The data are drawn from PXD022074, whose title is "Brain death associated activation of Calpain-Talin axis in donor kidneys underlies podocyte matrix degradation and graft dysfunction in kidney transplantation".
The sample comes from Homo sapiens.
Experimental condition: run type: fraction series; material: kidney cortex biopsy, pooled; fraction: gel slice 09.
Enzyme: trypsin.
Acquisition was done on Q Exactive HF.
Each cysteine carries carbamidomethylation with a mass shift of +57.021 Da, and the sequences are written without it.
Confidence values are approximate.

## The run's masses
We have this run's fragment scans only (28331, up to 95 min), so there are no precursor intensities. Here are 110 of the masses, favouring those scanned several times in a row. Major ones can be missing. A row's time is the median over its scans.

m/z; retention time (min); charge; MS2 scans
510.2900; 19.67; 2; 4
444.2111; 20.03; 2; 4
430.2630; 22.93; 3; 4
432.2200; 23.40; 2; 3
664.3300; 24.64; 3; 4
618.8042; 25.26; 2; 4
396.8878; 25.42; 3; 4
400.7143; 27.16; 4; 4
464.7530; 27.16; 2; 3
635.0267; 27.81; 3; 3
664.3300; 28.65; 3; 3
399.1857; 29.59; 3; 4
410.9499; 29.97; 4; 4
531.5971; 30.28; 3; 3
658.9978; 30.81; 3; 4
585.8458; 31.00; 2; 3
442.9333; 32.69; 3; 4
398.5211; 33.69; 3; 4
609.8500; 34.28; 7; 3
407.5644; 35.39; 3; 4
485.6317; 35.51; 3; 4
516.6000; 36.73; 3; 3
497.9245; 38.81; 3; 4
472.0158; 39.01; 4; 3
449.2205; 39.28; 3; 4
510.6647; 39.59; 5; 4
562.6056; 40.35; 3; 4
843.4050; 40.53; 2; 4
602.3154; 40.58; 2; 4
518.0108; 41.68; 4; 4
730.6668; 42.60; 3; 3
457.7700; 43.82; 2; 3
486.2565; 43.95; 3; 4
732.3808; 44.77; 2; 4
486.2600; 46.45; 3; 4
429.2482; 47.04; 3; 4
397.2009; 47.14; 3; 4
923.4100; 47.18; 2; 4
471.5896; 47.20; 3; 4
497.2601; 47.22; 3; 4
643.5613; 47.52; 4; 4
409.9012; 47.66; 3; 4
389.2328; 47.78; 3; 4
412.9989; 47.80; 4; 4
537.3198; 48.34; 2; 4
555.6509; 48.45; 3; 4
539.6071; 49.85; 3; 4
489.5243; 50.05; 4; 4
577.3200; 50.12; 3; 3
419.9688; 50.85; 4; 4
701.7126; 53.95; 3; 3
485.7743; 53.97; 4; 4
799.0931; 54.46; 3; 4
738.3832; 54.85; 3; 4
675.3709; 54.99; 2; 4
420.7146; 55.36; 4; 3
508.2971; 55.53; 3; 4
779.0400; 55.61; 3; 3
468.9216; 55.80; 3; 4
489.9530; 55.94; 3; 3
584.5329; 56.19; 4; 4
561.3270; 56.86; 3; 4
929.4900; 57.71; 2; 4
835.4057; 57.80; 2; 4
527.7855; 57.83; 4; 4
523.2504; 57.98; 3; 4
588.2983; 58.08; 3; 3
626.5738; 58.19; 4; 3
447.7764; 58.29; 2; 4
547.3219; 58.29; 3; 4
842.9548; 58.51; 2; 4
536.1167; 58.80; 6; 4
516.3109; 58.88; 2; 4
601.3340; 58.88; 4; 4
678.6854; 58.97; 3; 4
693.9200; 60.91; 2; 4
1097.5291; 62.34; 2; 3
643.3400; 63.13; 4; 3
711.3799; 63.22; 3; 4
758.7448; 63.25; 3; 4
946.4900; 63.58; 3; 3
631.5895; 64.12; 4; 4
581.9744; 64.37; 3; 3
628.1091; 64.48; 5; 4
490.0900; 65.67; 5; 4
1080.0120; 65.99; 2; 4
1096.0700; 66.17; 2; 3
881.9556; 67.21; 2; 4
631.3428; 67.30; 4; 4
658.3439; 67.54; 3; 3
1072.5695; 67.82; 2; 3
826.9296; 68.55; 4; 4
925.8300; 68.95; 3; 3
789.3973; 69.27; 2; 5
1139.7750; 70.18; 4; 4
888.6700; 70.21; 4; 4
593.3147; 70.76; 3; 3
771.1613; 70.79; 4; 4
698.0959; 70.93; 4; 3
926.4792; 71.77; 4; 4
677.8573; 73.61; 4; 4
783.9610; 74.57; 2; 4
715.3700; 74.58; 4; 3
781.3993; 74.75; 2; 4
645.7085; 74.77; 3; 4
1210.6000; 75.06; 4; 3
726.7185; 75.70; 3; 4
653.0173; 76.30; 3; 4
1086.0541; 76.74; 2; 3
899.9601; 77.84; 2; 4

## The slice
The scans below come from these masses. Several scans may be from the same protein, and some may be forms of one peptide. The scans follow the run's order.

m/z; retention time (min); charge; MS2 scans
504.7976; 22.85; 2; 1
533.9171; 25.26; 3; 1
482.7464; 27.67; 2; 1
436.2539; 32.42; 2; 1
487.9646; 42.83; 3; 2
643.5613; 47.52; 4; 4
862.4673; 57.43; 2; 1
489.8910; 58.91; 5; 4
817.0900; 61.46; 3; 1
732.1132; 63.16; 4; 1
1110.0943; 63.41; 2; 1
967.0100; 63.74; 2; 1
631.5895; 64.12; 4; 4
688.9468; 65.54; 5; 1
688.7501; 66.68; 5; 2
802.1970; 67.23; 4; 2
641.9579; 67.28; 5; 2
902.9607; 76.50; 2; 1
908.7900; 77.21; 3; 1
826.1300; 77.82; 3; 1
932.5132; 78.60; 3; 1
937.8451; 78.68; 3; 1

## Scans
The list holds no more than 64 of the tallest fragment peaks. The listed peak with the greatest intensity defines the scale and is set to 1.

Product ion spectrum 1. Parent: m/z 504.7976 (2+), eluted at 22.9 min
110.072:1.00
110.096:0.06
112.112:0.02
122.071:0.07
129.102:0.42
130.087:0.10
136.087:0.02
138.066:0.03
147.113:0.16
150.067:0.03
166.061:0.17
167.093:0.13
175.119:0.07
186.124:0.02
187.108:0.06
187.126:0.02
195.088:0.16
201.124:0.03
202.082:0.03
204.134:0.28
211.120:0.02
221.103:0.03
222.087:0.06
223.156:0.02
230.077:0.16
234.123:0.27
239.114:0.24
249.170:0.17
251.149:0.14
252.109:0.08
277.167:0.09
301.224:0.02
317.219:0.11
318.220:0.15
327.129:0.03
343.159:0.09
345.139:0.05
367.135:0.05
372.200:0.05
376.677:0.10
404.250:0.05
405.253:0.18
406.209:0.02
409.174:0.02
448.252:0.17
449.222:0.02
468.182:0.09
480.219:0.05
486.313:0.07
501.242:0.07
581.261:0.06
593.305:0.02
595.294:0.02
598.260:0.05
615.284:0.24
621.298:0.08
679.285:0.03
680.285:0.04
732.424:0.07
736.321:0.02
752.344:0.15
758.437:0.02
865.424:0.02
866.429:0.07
Sequence: no confident match

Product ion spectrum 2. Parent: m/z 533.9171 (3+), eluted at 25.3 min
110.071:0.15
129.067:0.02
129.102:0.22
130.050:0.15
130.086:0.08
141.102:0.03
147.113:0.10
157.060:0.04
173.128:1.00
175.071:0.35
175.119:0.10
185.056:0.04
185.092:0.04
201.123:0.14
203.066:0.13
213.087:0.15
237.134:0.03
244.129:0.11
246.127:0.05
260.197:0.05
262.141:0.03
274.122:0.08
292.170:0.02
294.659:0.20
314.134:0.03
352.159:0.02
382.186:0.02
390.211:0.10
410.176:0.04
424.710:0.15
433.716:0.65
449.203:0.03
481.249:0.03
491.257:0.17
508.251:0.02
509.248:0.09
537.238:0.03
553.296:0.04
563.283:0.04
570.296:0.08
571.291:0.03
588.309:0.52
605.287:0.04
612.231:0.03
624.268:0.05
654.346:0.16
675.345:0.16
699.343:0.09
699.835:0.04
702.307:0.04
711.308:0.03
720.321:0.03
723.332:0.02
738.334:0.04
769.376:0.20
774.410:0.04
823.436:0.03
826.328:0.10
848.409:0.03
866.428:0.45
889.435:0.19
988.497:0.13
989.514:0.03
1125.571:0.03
Sequence: DSSGQHVDVSPTSQR
How sure: 99%
From: Aconitate hydratase, mitochondrial (ACO2, Q99798)
Assigned peaks: 110.071: H immonium, 175.071: a2, 175.119: y1, 185.056: b2-H2O, 203.066: b2, 294.659: y5^2, 352.159: internal-HVD, 390.211: y3, 410.176: internal-SGQH, 491.257: y4, 563.283: y10^2, 570.296: y5-H2O, 571.291: y5-NH3, 588.309: y5, 612.231: b6, 675.345: y6, 699.343: y13^2, 711.308: b7, 774.410: y7, 826.328: b8, 889.435: y8, 988.497: y9, 1125.571: y10
Probable second peptide in the scan: SLPDTYKDK (2+, m/z 533.77): 147.113: y1, 201.123: b2, 262.141: y2, 553.296: y4, 654.346: y5, 769.376: y6, 866.428: y7

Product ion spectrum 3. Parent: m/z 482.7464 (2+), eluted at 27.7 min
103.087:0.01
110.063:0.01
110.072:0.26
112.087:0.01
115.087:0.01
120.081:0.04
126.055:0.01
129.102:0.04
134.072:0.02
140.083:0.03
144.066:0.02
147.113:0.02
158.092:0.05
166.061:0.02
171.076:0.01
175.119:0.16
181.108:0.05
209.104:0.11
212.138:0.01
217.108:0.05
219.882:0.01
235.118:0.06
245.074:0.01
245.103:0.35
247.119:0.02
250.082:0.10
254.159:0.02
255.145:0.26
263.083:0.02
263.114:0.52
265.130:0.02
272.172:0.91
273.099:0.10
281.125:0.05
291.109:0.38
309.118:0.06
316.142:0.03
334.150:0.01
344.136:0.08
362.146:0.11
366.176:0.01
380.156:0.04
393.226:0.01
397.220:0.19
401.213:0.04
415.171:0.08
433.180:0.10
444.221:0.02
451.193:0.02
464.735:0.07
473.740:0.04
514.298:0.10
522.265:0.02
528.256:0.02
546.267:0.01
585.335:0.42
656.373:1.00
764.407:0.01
Sequence: (ac)-EHAALEPR
How sure: 85%
Runners-up: something else - 15%
From: Aconitate hydratase, mitochondrial (ACO2, Q99798)
Assigned peaks: 110.072: H immonium, 112.087: R-NH3 immonium, 144.066: a1, 158.092: y1-NH3, 175.119: y1, 181.108: internal-HA-CO, 209.104: internal-HA, 254.159: y2-H2O, 255.145: y2-NH3, 272.172: y2, 281.125: a2, 291.109: b2-H2O, 309.118: b2, 362.146: b3-H2O, 380.156: b3, 393.226: internal-HAAL, 397.220: y7^2, 401.213: y3, 433.180: b4-H2O, 451.193: b4, 473.740: p-H2O^2, 514.298: y4, 546.267: b5-H2O, 585.335: y5, 656.373: y6

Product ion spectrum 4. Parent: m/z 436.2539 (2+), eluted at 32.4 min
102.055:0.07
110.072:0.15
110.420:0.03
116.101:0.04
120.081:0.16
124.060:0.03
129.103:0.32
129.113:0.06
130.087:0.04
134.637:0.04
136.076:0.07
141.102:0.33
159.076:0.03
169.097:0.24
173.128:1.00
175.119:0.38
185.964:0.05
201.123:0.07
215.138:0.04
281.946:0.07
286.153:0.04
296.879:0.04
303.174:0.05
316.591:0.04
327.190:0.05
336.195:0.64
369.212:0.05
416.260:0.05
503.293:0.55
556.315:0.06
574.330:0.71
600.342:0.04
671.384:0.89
Sequence: SLPASLQR
How sure: 99%
From: Solute carrier family 22 member 2 (SLC22A2, O15244)
Assigned peaks: 129.113: R immonium, 141.102: internal-PA-CO, 159.076: internal-AS, 169.097: internal-PA, 173.128: a2, 175.119: y1, 201.123: b2, 286.153: y2-NH3, 303.174: y2, 327.190: y6-H2O^2, 336.195: y6^2, 369.212: b4, 416.260: y3, 503.293: y4, 556.315: y5-H2O, 574.330: y5, 671.384: y6

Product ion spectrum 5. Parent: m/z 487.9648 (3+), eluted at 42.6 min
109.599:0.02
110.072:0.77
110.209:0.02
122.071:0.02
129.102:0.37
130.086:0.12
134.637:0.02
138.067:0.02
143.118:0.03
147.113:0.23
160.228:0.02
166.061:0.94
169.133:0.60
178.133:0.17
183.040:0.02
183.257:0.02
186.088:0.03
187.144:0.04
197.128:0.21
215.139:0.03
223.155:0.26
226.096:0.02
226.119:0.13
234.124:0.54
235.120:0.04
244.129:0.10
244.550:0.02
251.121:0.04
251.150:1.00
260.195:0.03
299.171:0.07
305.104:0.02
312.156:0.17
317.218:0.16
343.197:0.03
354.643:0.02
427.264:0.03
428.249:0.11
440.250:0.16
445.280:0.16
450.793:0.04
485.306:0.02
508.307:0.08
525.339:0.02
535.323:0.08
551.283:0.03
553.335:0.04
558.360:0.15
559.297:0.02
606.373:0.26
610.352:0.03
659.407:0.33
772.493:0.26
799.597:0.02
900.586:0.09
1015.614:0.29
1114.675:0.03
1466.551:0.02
Sequence: IHPVDKLTIQGLK
How sure: 99%
From: Aconitate hydratase, mitochondrial (ACO2, Q99798)
Assigned peaks: 110.072: H immonium, 129.102: y1-H2O, 130.086: y1-NH3, 147.113: y1, 169.133: internal-PV-CO, 186.088: internal-QG, 187.144: internal-LT-CO, 197.128: internal-PV, 215.139: internal-LT, 223.155: a2, 235.120: internal-HP, 244.129: internal-DK, 251.150: b2, 260.195: y2, 299.171: internal-IQG, 312.156: internal-PVD, 317.218: y3, 343.197: internal-VDK, 427.264: y4-H2O, 428.249: y4-NH3, 440.250: internal-PVDK, 445.280: y4, 450.793: y8^2, 508.307: y9^2, 553.335: internal-PVDKL, 558.360: y5, 606.373: y11^2, 659.407: y6, 772.493: y7, 900.586: y8, 1015.614: y9, 1114.675: y10

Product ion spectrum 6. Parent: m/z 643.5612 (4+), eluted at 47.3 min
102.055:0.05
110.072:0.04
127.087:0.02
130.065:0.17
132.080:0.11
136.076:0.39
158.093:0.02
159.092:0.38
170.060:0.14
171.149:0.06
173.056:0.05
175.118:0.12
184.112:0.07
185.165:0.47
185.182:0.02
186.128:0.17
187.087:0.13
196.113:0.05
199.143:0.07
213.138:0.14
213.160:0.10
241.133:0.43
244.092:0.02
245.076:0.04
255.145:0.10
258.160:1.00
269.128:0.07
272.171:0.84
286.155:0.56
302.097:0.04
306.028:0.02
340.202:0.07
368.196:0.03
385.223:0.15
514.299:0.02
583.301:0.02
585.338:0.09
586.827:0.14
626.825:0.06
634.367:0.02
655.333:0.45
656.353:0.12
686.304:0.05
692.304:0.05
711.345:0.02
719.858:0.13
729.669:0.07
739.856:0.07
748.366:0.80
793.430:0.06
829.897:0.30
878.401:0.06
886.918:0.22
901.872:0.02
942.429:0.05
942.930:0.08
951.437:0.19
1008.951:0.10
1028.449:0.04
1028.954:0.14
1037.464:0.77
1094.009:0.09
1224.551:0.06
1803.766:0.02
Compared with scan 3, this peptide measures about 1606.74 Da heavier. Recurring here: scan 3's y1, y2, y4 and y5.
Sequence: WVVIGDENYGEGSSREHAALEPR
How sure: 99%
From: Aconitate hydratase, mitochondrial (ACO2, Q99798)
Assigned peaks: 102.055: E immonium, 110.072: H immonium, 136.076: Y immonium, 158.093: y1-NH3, 159.092: W immonium, 171.149: internal-VV-CO, 173.056: internal-GD, 175.118: y1, 185.165: internal-VI-CO, 199.143: internal-VV, 213.160: internal-VI, 244.092: internal-EN, 245.076: internal-DE, 255.145: y2-NH3, 258.160: a2, 272.171: y2, 286.155: b2, 302.097: internal-GDE, 385.223: b3, 514.299: y4, 583.301: y10^2, 585.338: y5, 626.825: y11^2, 655.333: y12^2, 711.345: y13-NH3^2, 719.858: y13^2, 729.669: y20^3, 739.856: y14-NH3^2, 748.366: y14^2, 793.430: y7, 829.897: y15^2, 878.401: y16-NH3^2, 886.918: y16^2, 942.429: y17-H2O^2, 942.930: y17-NH3^2, 951.437: y17^2, 1008.951: y18^2, 1028.449: y19-H2O^2, 1028.954: y19-NH3^2, 1037.464: y19^2, 1094.009: y20^2

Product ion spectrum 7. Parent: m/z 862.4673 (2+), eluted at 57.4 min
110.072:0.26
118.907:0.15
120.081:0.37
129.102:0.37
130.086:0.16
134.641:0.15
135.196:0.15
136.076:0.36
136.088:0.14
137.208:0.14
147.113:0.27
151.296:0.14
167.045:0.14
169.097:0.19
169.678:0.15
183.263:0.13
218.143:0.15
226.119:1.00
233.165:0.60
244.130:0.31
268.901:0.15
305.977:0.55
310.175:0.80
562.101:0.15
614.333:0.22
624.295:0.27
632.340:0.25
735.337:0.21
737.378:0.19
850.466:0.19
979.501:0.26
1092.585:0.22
Sequence: FIDKQLELLAQDYK
How sure: 99%
From: Mitofusin-2 (MFN2, O95140)
Assigned peaks: 120.081: F immonium, 129.102: y1-H2O, 130.086: y1-NH3, 136.076: Y immonium, 147.113: y1, 233.165: a2, 244.130: internal-DK, 310.175: y2, 614.333: b5-H2O, 624.295: y5, 632.340: b5, 737.378: y6, 850.466: y7, 979.501: y8, 1092.585: y9

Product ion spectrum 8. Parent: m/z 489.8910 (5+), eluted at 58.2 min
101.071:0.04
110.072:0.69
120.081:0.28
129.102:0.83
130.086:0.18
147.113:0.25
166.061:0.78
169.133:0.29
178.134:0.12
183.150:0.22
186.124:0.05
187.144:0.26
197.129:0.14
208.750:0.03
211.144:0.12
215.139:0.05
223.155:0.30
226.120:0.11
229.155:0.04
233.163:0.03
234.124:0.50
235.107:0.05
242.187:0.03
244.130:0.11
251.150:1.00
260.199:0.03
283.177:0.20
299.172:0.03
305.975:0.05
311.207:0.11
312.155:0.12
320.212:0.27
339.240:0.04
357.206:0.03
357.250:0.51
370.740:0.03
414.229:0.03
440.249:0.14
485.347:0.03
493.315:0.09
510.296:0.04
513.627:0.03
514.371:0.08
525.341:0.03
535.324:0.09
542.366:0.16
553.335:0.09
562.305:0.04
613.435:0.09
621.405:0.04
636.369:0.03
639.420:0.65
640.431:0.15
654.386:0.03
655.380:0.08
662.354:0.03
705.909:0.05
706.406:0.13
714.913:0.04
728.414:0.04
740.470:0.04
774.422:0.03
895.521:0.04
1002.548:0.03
Against scan 5, this peptide measures about 983.55 Da heavier. Shared peaks include scan 5's b2, y1 and y2.
Sequence: IHPVDKLTIQGLKDFTPGKPLK
How sure: 99%
From: Aconitate hydratase, mitochondrial (ACO2, Q99798)
Assigned peaks: 101.071: Q immonium, 110.072: H immonium, 120.081: F immonium, 129.102: y1-H2O, 130.086: y1-NH3, 147.113: y1, 169.133: internal-PV-CO, 183.150: internal-PL-CO, 186.124: internal-GK, 187.144: internal-LT-CO, 197.129: internal-PV, 211.144: internal-PL, 215.139: internal-LT, 223.155: a2, 242.187: y2-H2O, 244.130: internal-DK, 251.150: b2, 260.199: y2, 283.177: internal-PGK, 299.172: internal-IQG, 312.155: internal-PVD, 320.212: y6^2, 339.240: y3-H2O, 357.250: y3, 370.740: y7^2, 440.249: internal-PVDK, 485.347: y4, 493.315: internal-PGKPL, 525.341: y5-NH3, 542.366: y5, 553.335: internal-PVDKL, 562.305: b5, 639.420: y6, 654.386: internal-PVDKLT, 705.909: y13-H2O^2, 706.406: y13-NH3^2, 714.913: y13^2, 740.470: y7, 1002.548: y9

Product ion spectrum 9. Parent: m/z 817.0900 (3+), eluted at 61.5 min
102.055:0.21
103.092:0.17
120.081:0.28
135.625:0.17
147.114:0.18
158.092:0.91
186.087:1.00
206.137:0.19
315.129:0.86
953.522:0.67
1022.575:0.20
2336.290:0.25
Sequence: NAELDPVTTEEQVLDVKGYLSK at M+1
How sure: 60%
Runners-up: something else - 40%
From: Mitofusin-2 (MFN2, O95140), if the peptide is right
Assigned peaks: 102.055: E immonium, 147.114: y1, 158.092: a2, 186.087: b2, 315.129: b3, 953.522: y17^2, 1022.575: y9

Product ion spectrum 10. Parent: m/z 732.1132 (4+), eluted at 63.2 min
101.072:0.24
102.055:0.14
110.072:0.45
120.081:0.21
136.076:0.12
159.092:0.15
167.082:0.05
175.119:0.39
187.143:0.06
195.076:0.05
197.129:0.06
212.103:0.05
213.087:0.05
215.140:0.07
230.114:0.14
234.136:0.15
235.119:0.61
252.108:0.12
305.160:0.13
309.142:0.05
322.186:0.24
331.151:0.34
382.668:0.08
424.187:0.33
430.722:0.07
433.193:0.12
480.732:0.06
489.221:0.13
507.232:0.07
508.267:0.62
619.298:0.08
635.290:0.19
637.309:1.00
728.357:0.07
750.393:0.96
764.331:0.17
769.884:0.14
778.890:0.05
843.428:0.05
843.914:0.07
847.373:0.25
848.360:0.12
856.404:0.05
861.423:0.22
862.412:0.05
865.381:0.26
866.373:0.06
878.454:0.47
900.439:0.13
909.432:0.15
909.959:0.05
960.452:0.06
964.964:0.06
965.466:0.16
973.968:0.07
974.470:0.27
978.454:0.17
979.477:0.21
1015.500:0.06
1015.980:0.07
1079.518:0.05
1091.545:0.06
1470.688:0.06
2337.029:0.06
Sequence: HPNGTQETILLNHTFNETQIEWFR
How sure: 99%
From: Aconitate hydratase, mitochondrial (ACO2, Q99798)
Assigned peaks: 101.072: Q immonium, 102.055: E immonium, 110.072: H immonium, 120.081: F immonium, 159.092: W immonium, 175.119: y1, 187.143: internal-TI-CO, 197.129: internal-TI-H2O, 212.103: internal-PN, 215.140: internal-TI, 230.114: internal-TQ, 235.119: b2, 252.108: internal-NH, 305.160: y2-NH3, 309.142: b6-H2O^2, 322.186: y2, 331.151: b3-H2O, 382.668: b7^2, 424.187: b8-H2O^2, 430.722: y6-H2O^2, 433.193: b8^2, 480.732: b9-H2O^2, 489.221: b5-H2O, 507.232: b5, 508.267: y3, 619.298: y4-H2O, 635.290: b6, 637.309: y4, 728.357: b13^2, 750.393: y5, 764.331: b7, 769.884: b14-H2O^2, 778.890: b14^2, 843.428: b15-H2O^2, 843.914: b15-NH3^2, 847.373: b8-H2O, 848.360: b8-NH3, 861.423: y6-NH3, 865.381: b8, 878.454: y6, 900.439: b16-H2O^2, 960.452: b9-H2O, 964.964: b17-H2O^2, 965.466: b17-NH3^2, 973.968: b17^2, 978.454: b9, 1015.500: b18-H2O^2, 1015.980: b18-NH3^2, 1079.518: b19-H2O^2, 1091.545: b10, 1470.688: y11

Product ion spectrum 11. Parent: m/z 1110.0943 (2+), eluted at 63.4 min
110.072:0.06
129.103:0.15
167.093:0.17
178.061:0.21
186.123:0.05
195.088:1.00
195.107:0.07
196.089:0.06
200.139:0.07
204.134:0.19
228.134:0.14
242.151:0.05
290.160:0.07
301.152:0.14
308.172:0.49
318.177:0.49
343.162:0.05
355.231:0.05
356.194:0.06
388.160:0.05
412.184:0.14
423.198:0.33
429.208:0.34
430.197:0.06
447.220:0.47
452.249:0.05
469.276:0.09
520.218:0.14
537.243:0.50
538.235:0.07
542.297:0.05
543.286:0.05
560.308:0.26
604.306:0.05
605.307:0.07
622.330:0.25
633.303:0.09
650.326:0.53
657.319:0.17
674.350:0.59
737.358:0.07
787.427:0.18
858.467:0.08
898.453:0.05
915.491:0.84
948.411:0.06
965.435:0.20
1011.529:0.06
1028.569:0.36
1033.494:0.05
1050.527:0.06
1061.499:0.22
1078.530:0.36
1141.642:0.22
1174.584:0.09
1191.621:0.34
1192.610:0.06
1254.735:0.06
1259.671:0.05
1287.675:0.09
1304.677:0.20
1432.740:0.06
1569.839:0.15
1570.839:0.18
Sequence: GHLDNISNNLLIGAINIENGK
How sure: 99%
From: Aconitate hydratase, mitochondrial (ACO2, Q99798)
Assigned peaks: 110.072: H immonium, 129.103: y1-H2O, 167.093: a2, 186.123: y2-H2O, 195.088: b2, 196.089: b2 isotope, 200.139: internal-NI-CO, 204.134: y2, 228.134: internal-NI, 242.151: internal-IGA, 290.160: b3-H2O, 301.152: y3-NH3, 308.172: b3, 318.177: y3, 343.162: internal-LDN, 355.231: internal-LIGA, 356.194: internal-GAIN, 423.198: b4, 429.208: y4-H2O, 430.197: y4-NH3, 447.220: y4, 520.218: b5-NH3, 537.243: b5, 542.297: y5-H2O, 543.286: y5-NH3, 560.308: y5, 622.330: a6, 633.303: b6-NH3, 650.326: b6, 657.319: y6-NH3, 674.350: y6, 737.358: b7, 787.427: y7, 858.467: y8, 898.453: y9-NH3, 915.491: y9, 948.411: b9-NH3, 965.435: b9, 1028.569: y10, 1050.527: a10, 1061.499: b10-NH3, 1078.530: b10, 1141.642: y11, 1174.584: b11-NH3, 1191.621: b11, 1254.735: y12, 1287.675: b12-NH3, 1304.677: b12, 1432.740: b14, 1569.839: y15, 1570.839: y15 isotope

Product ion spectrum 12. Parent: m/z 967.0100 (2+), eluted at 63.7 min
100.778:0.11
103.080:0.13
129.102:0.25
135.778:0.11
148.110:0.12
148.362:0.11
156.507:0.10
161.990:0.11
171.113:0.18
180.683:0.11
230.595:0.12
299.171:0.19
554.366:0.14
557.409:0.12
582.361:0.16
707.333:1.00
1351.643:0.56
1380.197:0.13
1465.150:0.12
Sequence: (ac)-KQGLLPLTFADPADYNK
How sure: 30%
Runners-up: K(ac)QGLLPLTFADPADYNK - 10%; something else - 60%
These differ only in where the modification sits.
From: Aconitate hydratase, mitochondrial (ACO2, Q99798), if the peptide is right
Assigned peaks for the first candidate: 129.102: y1-H2O, 171.113: b1, 299.171: b2, 554.366: a5, 582.361: b5, 707.333: y6, 1351.643: y12

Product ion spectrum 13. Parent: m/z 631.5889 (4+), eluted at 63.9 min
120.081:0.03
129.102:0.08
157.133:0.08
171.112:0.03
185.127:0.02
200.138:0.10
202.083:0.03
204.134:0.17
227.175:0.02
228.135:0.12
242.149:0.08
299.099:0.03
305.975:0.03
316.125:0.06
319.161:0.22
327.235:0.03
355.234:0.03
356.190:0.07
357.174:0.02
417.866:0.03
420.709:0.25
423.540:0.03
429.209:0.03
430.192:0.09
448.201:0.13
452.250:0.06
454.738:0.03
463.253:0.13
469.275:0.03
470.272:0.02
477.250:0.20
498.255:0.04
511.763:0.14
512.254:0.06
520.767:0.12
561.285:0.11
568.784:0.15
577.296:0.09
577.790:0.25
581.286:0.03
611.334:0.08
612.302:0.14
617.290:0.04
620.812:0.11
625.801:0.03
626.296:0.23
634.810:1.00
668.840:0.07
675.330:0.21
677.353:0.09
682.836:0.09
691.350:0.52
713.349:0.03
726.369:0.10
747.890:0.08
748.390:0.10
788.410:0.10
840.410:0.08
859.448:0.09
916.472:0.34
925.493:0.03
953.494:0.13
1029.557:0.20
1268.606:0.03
Sequence: FRGHLDNISNNLLIGAINIEN(deam)GK
How sure: 99%
From: Aconitate hydratase, mitochondrial (ACO2, Q99798)
Assigned peaks: 120.081: F immonium, 129.102: y1-H2O, 157.133: internal-AI-CO, 171.112: internal-IG, 185.127: internal-AI, 200.138: internal-NI-CO, 202.083: internal-SN, 204.134: y2, 227.175: internal-LL, 228.135: internal-NI, 242.149: internal-IGA, 316.125: internal-SNN, 319.161: y3, 355.234: internal-LIGA, 356.190: internal-GAIN, 357.174: internal-NIE, 420.709: b7^2, 423.540: b11^3, 429.209: internal-NISN, 430.192: y4-H2O, 448.201: y4, 477.250: b8^2, 498.255: b4, 511.763: b9-H2O^2, 512.254: b9-NH3^2, 520.767: b9^2, 561.285: y5, 568.784: b10-H2O^2, 577.790: b10^2, 611.334: b5, 625.801: b11-H2O^2, 626.296: b11-NH3^2, 634.810: b11^2, 675.330: y6, 682.836: b12-NH3^2, 691.350: b12^2, 726.369: b6, 747.890: b13^2, 748.390: b13^2 isotope, 788.410: y7, 840.410: b7, 859.448: y8, 916.472: y9, 925.493: a8, 953.494: b8, 1029.557: y10, 1268.606: b11

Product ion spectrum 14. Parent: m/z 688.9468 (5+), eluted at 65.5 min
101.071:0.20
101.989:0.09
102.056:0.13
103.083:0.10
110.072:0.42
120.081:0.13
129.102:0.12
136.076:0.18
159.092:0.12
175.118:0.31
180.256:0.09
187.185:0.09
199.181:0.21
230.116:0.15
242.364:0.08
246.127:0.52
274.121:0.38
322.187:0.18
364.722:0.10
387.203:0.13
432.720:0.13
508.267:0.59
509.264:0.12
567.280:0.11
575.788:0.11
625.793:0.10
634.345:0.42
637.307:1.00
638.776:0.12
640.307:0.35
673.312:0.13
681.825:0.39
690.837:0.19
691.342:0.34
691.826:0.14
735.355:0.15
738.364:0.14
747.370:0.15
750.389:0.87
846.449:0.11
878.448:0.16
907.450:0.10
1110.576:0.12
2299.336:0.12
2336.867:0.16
Against scan 10, the neutral mass is about 515.27 Da heavier. Recurring here: that scan's y1, y2, y3, y4, y5 and y6. Moved by the same mass, divided by the ion's charge: that scan's b7^2 to 640.307 (b11^2 here), b8^2 to 690.837 (b12^2 here).
Sequence: CIIKHPN(deam)GTQETILLNHTFNETQIEWFR
How sure: 85%
Runners-up: something else - 15%
From: Aconitate hydratase, mitochondrial (ACO2, Q99798)
Assigned peaks: 101.071: Q immonium, 102.056: E immonium, 110.072: H immonium, 120.081: F immonium, 159.092: W immonium, 175.118: y1, 246.127: a2, 274.121: b2, 322.187: y2, 387.203: b3, 432.720: b7^2, 508.267: y3, 575.788: b10^2, 634.345: b5-H2O, 637.307: y4, 640.307: b11^2, 681.825: b12-H2O^2, 690.837: b12^2, 738.364: b13-H2O^2, 747.370: b13^2, 750.389: y5, 878.448: y6

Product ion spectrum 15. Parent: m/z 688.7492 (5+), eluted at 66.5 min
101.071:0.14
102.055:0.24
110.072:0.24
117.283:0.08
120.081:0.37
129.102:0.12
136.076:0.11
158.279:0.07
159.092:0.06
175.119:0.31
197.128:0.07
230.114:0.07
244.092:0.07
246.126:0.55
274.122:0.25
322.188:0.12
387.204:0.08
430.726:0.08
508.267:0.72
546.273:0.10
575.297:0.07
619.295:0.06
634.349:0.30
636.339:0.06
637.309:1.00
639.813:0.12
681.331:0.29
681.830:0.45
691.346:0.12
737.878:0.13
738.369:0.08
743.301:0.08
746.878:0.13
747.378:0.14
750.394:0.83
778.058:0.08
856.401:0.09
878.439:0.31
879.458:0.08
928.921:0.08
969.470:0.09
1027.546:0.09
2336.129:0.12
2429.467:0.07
Relative to scan 14, this peptide measures about 0.99 Da lighter. The peaks in common include scan 14's b2, b3, y1, y2, y3, y4, y5 and y6. Shifted by that mass, divided by the ion's charge: scan 14's b10^2 to 575.297, b11^2 to 639.813, b13^2 to 746.878.
Sequence: CIIKHPNGTQETILLNHTFNETQIEWFR
How sure: 90%
From: Aconitate hydratase, mitochondrial (ACO2, Q99798)
Assigned peaks: 101.071: Q immonium, 102.055: E immonium, 110.072: H immonium, 120.081: F immonium, 159.092: W immonium, 175.119: y1, 230.114: internal-TQ, 244.092: internal-NE, 246.126: a2, 274.122: b2, 322.188: y2, 387.204: b3, 430.726: y6-H2O^2, 508.267: y3, 575.297: b10^2, 619.295: y4-H2O, 634.349: b5-H2O, 637.309: y4, 639.813: b11^2, 681.331: b12-H2O^2, 681.830: b12-NH3^2, 737.878: b13-H2O^2, 738.369: b13-NH3^2, 746.878: b13^2, 747.378: b13^2 isotope, 750.394: y5, 778.058: b20^3, 878.439: y6, 1027.546: b18-NH3^2

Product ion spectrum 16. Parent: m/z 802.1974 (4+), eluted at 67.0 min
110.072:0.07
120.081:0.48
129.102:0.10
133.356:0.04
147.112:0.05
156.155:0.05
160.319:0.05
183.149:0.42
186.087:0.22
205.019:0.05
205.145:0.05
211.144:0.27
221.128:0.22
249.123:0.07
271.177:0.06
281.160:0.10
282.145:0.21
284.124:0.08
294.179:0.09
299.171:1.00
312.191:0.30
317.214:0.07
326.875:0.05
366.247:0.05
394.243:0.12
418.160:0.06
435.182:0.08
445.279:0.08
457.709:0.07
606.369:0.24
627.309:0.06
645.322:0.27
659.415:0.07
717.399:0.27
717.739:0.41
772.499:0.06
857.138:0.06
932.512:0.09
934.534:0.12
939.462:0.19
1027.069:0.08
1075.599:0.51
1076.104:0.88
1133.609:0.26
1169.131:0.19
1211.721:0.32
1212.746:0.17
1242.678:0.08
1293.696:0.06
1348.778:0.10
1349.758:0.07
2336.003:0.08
Compared with scan 5, the neutral mass is about 1743.89 Da heavier. The peaks in common include scan 5's y1, y3, y4, y6, y7 and y11^2.
Sequence: QGLLPLTFADPADYNKIHPVDKLTIQGLK
How sure: 90%
From: Aconitate hydratase, mitochondrial (ACO2, Q99798)
Assigned peaks: 110.072: H immonium, 120.081: F immonium, 129.102: y1-H2O, 147.112: y1, 183.149: internal-LP-CO, 186.087: b2, 211.144: internal-LP, 221.128: internal-TF-CO, 249.123: internal-TF, 271.177: a3, 281.160: b3-H2O, 282.145: b3-NH3, 284.124: internal-ADP, 294.179: internal-PLT-H2O, 299.171: b3, 312.191: internal-PLT, 317.214: y3, 394.243: b4-H2O, 445.279: y4, 606.369: y11^2, 645.322: internal-PLTFAD, 659.415: y6, 717.399: y19^3, 717.739: y19^3 isotope, 772.499: y7, 1027.069: y18^2, 1075.599: y19^2, 1076.104: y19^2 isotope, 1211.721: y11, 1348.778: y12

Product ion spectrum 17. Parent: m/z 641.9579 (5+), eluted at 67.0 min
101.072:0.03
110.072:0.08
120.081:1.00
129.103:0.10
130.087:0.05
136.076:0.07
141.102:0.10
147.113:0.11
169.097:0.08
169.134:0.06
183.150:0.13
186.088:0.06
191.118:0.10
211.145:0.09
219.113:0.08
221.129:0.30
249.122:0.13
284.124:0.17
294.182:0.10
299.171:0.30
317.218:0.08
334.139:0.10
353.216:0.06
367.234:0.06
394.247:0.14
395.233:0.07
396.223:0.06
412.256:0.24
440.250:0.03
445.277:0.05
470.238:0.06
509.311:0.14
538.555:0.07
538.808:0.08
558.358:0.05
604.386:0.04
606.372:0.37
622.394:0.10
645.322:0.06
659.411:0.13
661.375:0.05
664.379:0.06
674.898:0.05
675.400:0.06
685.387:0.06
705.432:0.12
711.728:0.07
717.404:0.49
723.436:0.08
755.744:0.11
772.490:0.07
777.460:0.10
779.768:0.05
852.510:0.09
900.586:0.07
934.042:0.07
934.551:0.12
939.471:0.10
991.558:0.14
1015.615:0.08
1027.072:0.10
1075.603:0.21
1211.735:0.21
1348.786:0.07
Same neutral mass as scan 16, in a different charge state and at about the same time. Shared peaks include scan 16's y6, y7, y11, y11^2, y12, y18^2, y19^2 and y19^3.
Sequence: QGLLPLTFADPADYNKIHPVDKLTIQGLK
How sure: 99%
From: Aconitate hydratase, mitochondrial (ACO2, Q99798)
Assigned peaks: 101.072: a1, 110.072: H immonium, 120.081: F immonium, 129.103: y1-H2O, 130.087: y1-NH3, 136.076: Y immonium, 141.102: internal-PA-CO, 147.113: y1, 169.097: internal-PA, 183.150: internal-LP-CO, 186.088: b2, 191.118: internal-FA-CO, 211.145: internal-LP, 219.113: internal-FA, 221.129: internal-TF-CO, 249.122: internal-TF, 284.124: internal-ADP, 299.171: b3, 317.218: y3, 334.139: internal-FAD, 394.247: b4-H2O, 395.233: b4-NH3, 412.256: b4, 440.250: internal-PVDK, 445.277: y4, 509.311: b5, 558.358: y5, 604.386: b6-H2O, 606.372: y11^2, 622.394: b6, 645.322: internal-PLTFAD, 659.411: y6, 661.375: y17^3, 674.898: y12^2, 675.400: y12^2 isotope, 705.432: b7-H2O, 717.404: y19^3, 723.436: b7, 755.744: y20^3, 772.490: y7, 852.510: y15^2, 900.586: y8, 934.042: y16^2, 934.551: y16^2 isotope, 991.558: y17^2, 1015.615: y9, 1027.072: y18^2, 1075.603: y19^2, 1211.735: y11, 1348.786: y12

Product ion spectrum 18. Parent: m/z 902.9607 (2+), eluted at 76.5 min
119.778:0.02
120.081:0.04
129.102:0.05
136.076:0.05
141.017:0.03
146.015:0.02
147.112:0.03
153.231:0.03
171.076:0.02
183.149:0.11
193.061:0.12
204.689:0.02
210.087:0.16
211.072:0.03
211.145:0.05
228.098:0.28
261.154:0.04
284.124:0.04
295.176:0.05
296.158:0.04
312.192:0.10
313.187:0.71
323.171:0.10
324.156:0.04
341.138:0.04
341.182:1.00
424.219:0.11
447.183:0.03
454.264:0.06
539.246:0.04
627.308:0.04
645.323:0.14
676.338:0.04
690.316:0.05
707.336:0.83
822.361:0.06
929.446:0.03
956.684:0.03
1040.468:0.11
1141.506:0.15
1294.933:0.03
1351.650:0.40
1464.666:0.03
Sequence: (ac)-QGLLPLTFADPADYNK
How sure: 85%
Runners-up: something else - 15%
From: Aconitate hydratase, mitochondrial (ACO2, Q99798)
Assigned peaks: 120.081: F immonium, 129.102: y1-H2O, 136.076: Y immonium, 147.112: y1, 171.076: b1, 183.149: internal-LP-CO, 210.087: b2-H2O, 211.072: b2-NH3, 211.145: internal-LP, 228.098: b2, 261.154: y2, 284.124: internal-ADP, 312.192: internal-PLT, 313.187: a3, 323.171: b3-H2O, 324.156: b3-NH3, 341.182: b3, 424.219: y3, 447.183: internal-PADY, 454.264: b4, 539.246: y4, 645.323: internal-PLTFAD, 676.338: y12^2, 690.316: y6-NH3, 707.336: y6, 822.361: y7, 1040.468: y9, 1141.506: y10, 1351.650: y12

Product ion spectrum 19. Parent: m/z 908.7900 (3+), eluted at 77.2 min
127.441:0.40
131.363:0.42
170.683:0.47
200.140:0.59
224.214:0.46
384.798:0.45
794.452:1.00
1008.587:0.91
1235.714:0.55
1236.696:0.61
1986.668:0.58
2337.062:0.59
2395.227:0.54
Sequence: NLGVHICSSMCDIGGIITPFLVYR at M+2
How sure: 55%
Runners-up: N(deam)LGVHICSSMCDIGGIITPFLVYR at M+1 - 5%; something else - 40%
The 1 Da shift has two readings: isotope or deamidation.
From: Solute carrier family 22 member 2 (SLC22A2, O15244), if the peptide is right
Assigned peaks for the first candidate: 200.140: a2, 794.452: y6, 1008.587: y8, 1235.714: y11

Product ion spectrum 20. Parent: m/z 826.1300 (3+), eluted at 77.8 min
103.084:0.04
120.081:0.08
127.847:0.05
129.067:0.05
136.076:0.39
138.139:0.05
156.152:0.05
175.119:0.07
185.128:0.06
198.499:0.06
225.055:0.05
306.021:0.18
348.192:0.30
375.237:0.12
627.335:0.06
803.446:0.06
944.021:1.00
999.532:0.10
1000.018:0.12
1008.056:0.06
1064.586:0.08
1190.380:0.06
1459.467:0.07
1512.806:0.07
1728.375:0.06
Sequence: LAYLQPALFSGLAELRELDLSR at M+1
How sure: 90%
From: Insulin-like growth factor-binding protein complex acid labile subunit (IGFALS, P35858)
Assigned peaks: 120.081: F immonium, 136.076: Y immonium, 175.119: y1, 185.128: b2, 348.192: b3, 375.237: y3, 803.446: y14^2, 944.021: y17^2, 999.532: y18-NH3^2, 1008.056: y18^2, 1064.586: y19^2

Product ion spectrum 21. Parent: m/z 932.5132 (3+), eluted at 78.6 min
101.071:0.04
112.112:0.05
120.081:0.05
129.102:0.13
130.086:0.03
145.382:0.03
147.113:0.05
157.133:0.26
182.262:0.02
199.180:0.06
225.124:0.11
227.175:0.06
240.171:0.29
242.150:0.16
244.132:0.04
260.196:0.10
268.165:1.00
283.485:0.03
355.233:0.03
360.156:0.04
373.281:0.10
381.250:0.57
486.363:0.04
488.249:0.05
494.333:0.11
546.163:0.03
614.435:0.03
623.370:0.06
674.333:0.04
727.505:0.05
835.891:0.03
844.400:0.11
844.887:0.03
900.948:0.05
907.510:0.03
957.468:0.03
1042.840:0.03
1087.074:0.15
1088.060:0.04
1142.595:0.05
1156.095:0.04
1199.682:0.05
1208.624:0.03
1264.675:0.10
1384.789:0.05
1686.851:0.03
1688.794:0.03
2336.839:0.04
Sequence: (+26)-LQLLEPFDKWDGKDLEDLQILIK
How sure: 85%
Runners-up: something else - 15%
From: Aconitate hydratase, mitochondrial (ACO2, Q99798)
Assigned peaks: 101.071: Q immonium, 112.112: a1, 120.081: F immonium, 129.102: y1-H2O, 130.086: y1-NH3, 147.113: y1, 199.180: internal-LL-CO, 227.175: internal-LL, 240.171: a2, 242.150: internal-QL, 260.196: y2, 268.165: b2, 355.233: internal-QLL, 360.156: internal-PFD, 373.281: y3, 381.250: b3, 486.363: y4, 488.249: internal-PFDK, 494.333: b4, 623.370: b5, 674.333: internal-PFDKW, 727.505: y6, 907.510: y15^2, 1087.074: y18^2, 1142.595: y19-H2O^2, 1199.682: y10, 1264.675: y21^2, 1384.789: y12

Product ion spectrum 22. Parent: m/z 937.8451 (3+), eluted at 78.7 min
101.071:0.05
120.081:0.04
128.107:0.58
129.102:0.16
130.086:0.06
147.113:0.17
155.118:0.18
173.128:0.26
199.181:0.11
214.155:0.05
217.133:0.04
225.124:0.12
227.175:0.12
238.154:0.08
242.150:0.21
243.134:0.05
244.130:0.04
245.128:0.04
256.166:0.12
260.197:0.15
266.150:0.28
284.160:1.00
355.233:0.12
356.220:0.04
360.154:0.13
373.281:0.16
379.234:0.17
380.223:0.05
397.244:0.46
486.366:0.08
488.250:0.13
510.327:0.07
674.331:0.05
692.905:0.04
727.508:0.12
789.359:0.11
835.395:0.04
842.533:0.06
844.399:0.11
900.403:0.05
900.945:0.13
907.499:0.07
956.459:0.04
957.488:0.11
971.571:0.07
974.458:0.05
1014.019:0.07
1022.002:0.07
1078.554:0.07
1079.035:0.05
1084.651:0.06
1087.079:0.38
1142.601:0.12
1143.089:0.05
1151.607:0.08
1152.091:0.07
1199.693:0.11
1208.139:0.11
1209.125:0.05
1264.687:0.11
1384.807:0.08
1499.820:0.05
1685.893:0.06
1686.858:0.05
Relative to scan 21, this peptide measures about 16.00 Da heavier. Recurring here: scan 21's y3, y4, y6, y10, y12, y15^2, y18^2 and y21^2. Shifted by that mass: that scan's b2 to 284.160, b3 to 397.244, b4 to 510.327.
Sequence: (ac)-LQLLEPFDKWDGKDLEDLQILIK
How sure: 80%
Runners-up: something else - 20%
From: Aconitate hydratase, mitochondrial (ACO2, Q99798), if the peptide is right
Assigned peaks: 101.071: Q immonium, 120.081: F immonium, 128.107: a1, 129.102: y1-H2O, 130.086: y1-NH3, 147.113: y1, 199.181: internal-LL-CO, 214.155: internal-QL-CO, 217.133: internal-PF-CO, 225.124: internal-LE-H2O, 227.175: internal-LL, 242.150: internal-QL, 243.134: internal-LE, 244.130: internal-DK, 245.128: internal-PF, 256.166: a2, 260.197: y2, 266.150: b2-H2O, 284.160: b2, 355.233: internal-QLL, 356.220: internal-LLE, 360.154: internal-PFD, 373.281: y3, 379.234: b3-H2O, 380.223: b3-NH3, 397.244: b3, 486.366: y4, 488.250: internal-PFDK, 510.327: b4, 674.331: internal-PFDKW, 692.905: y12^2, 727.508: y6, 789.359: internal-PFDKWD, 842.533: y7, 907.499: y15^2, 971.571: y8, 1078.554: y18-NH3^2, 1084.651: y9, 1087.079: y18^2, 1142.601: y19-H2O^2, 1143.089: y19-NH3^2, 1151.607: y19^2, 1199.693: y10, 1208.139: y20^2, 1264.687: y21^2, 1384.807: y12, 1499.820: y13, 1685.893: y14

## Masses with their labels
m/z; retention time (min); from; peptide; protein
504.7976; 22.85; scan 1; unassigned; -
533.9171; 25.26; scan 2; DSSGQHVDVSPTSQR; ACO2
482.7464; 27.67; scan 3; (ac)-EHAALEPR; ACO2
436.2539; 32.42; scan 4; SLPASLQR; SLC22A2
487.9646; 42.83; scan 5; IHPVDKLTIQGLK; ACO2
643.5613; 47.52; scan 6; WVVIGDENYGEGSSREHAALEPR; ACO2
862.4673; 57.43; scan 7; FIDKQLELLAQDYK; MFN2
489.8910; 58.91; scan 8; IHPVDKLTIQGLKDFTPGKPLK; ACO2
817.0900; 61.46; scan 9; NAELDPVTTEEQVLDVKGYLSK at M+1 (uncertain); MFN2, if the peptide is right
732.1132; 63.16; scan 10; HPNGTQETILLNHTFNETQIEWFR; ACO2
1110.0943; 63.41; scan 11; GHLDNISNNLLIGAINIENGK; ACO2
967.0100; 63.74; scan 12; (ac)-KQGLLPLTFADPADYNK (only a guess); ACO2, if the peptide is right
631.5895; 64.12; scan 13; FRGHLDNISNNLLIGAINIEN(deam)GK; ACO2
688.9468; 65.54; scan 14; CIIKHPN(deam)GTQETILLNHTFNETQIEWFR; ACO2
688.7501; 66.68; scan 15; CIIKHPNGTQETILLNHTFNETQIEWFR; ACO2
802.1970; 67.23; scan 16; QGLLPLTFADPADYNKIHPVDKLTIQGLK; ACO2
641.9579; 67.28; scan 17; QGLLPLTFADPADYNKIHPVDKLTIQGLK; ACO2
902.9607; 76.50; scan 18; (ac)-QGLLPLTFADPADYNK; ACO2
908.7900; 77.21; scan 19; NLGVHICSSMCDIGGIITPFLVYR at M+2 (uncertain); SLC22A2, if the peptide is right
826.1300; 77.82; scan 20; LAYLQPALFSGLAELRELDLSR at M+1; IGFALS
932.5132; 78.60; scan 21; (+26)-LQLLEPFDKWDGKDLEDLQILIK; ACO2
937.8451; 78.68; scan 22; (ac)-LQLLEPFDKWDGKDLEDLQILIK (uncertain); ACO2, if the peptide is right

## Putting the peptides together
- Scans 2, 3, 5, 6, 8, 10, 11, 13, 14, 15, 16, 17, 18 and 21: 12 peptides of Aconitate hydratase, mitochondrial (ACO2, Q99798). These scans cover residues 550-587, 606-628, 657-679 and 702-767 of its 780 residues. Scans 12 and 22 may belong here too.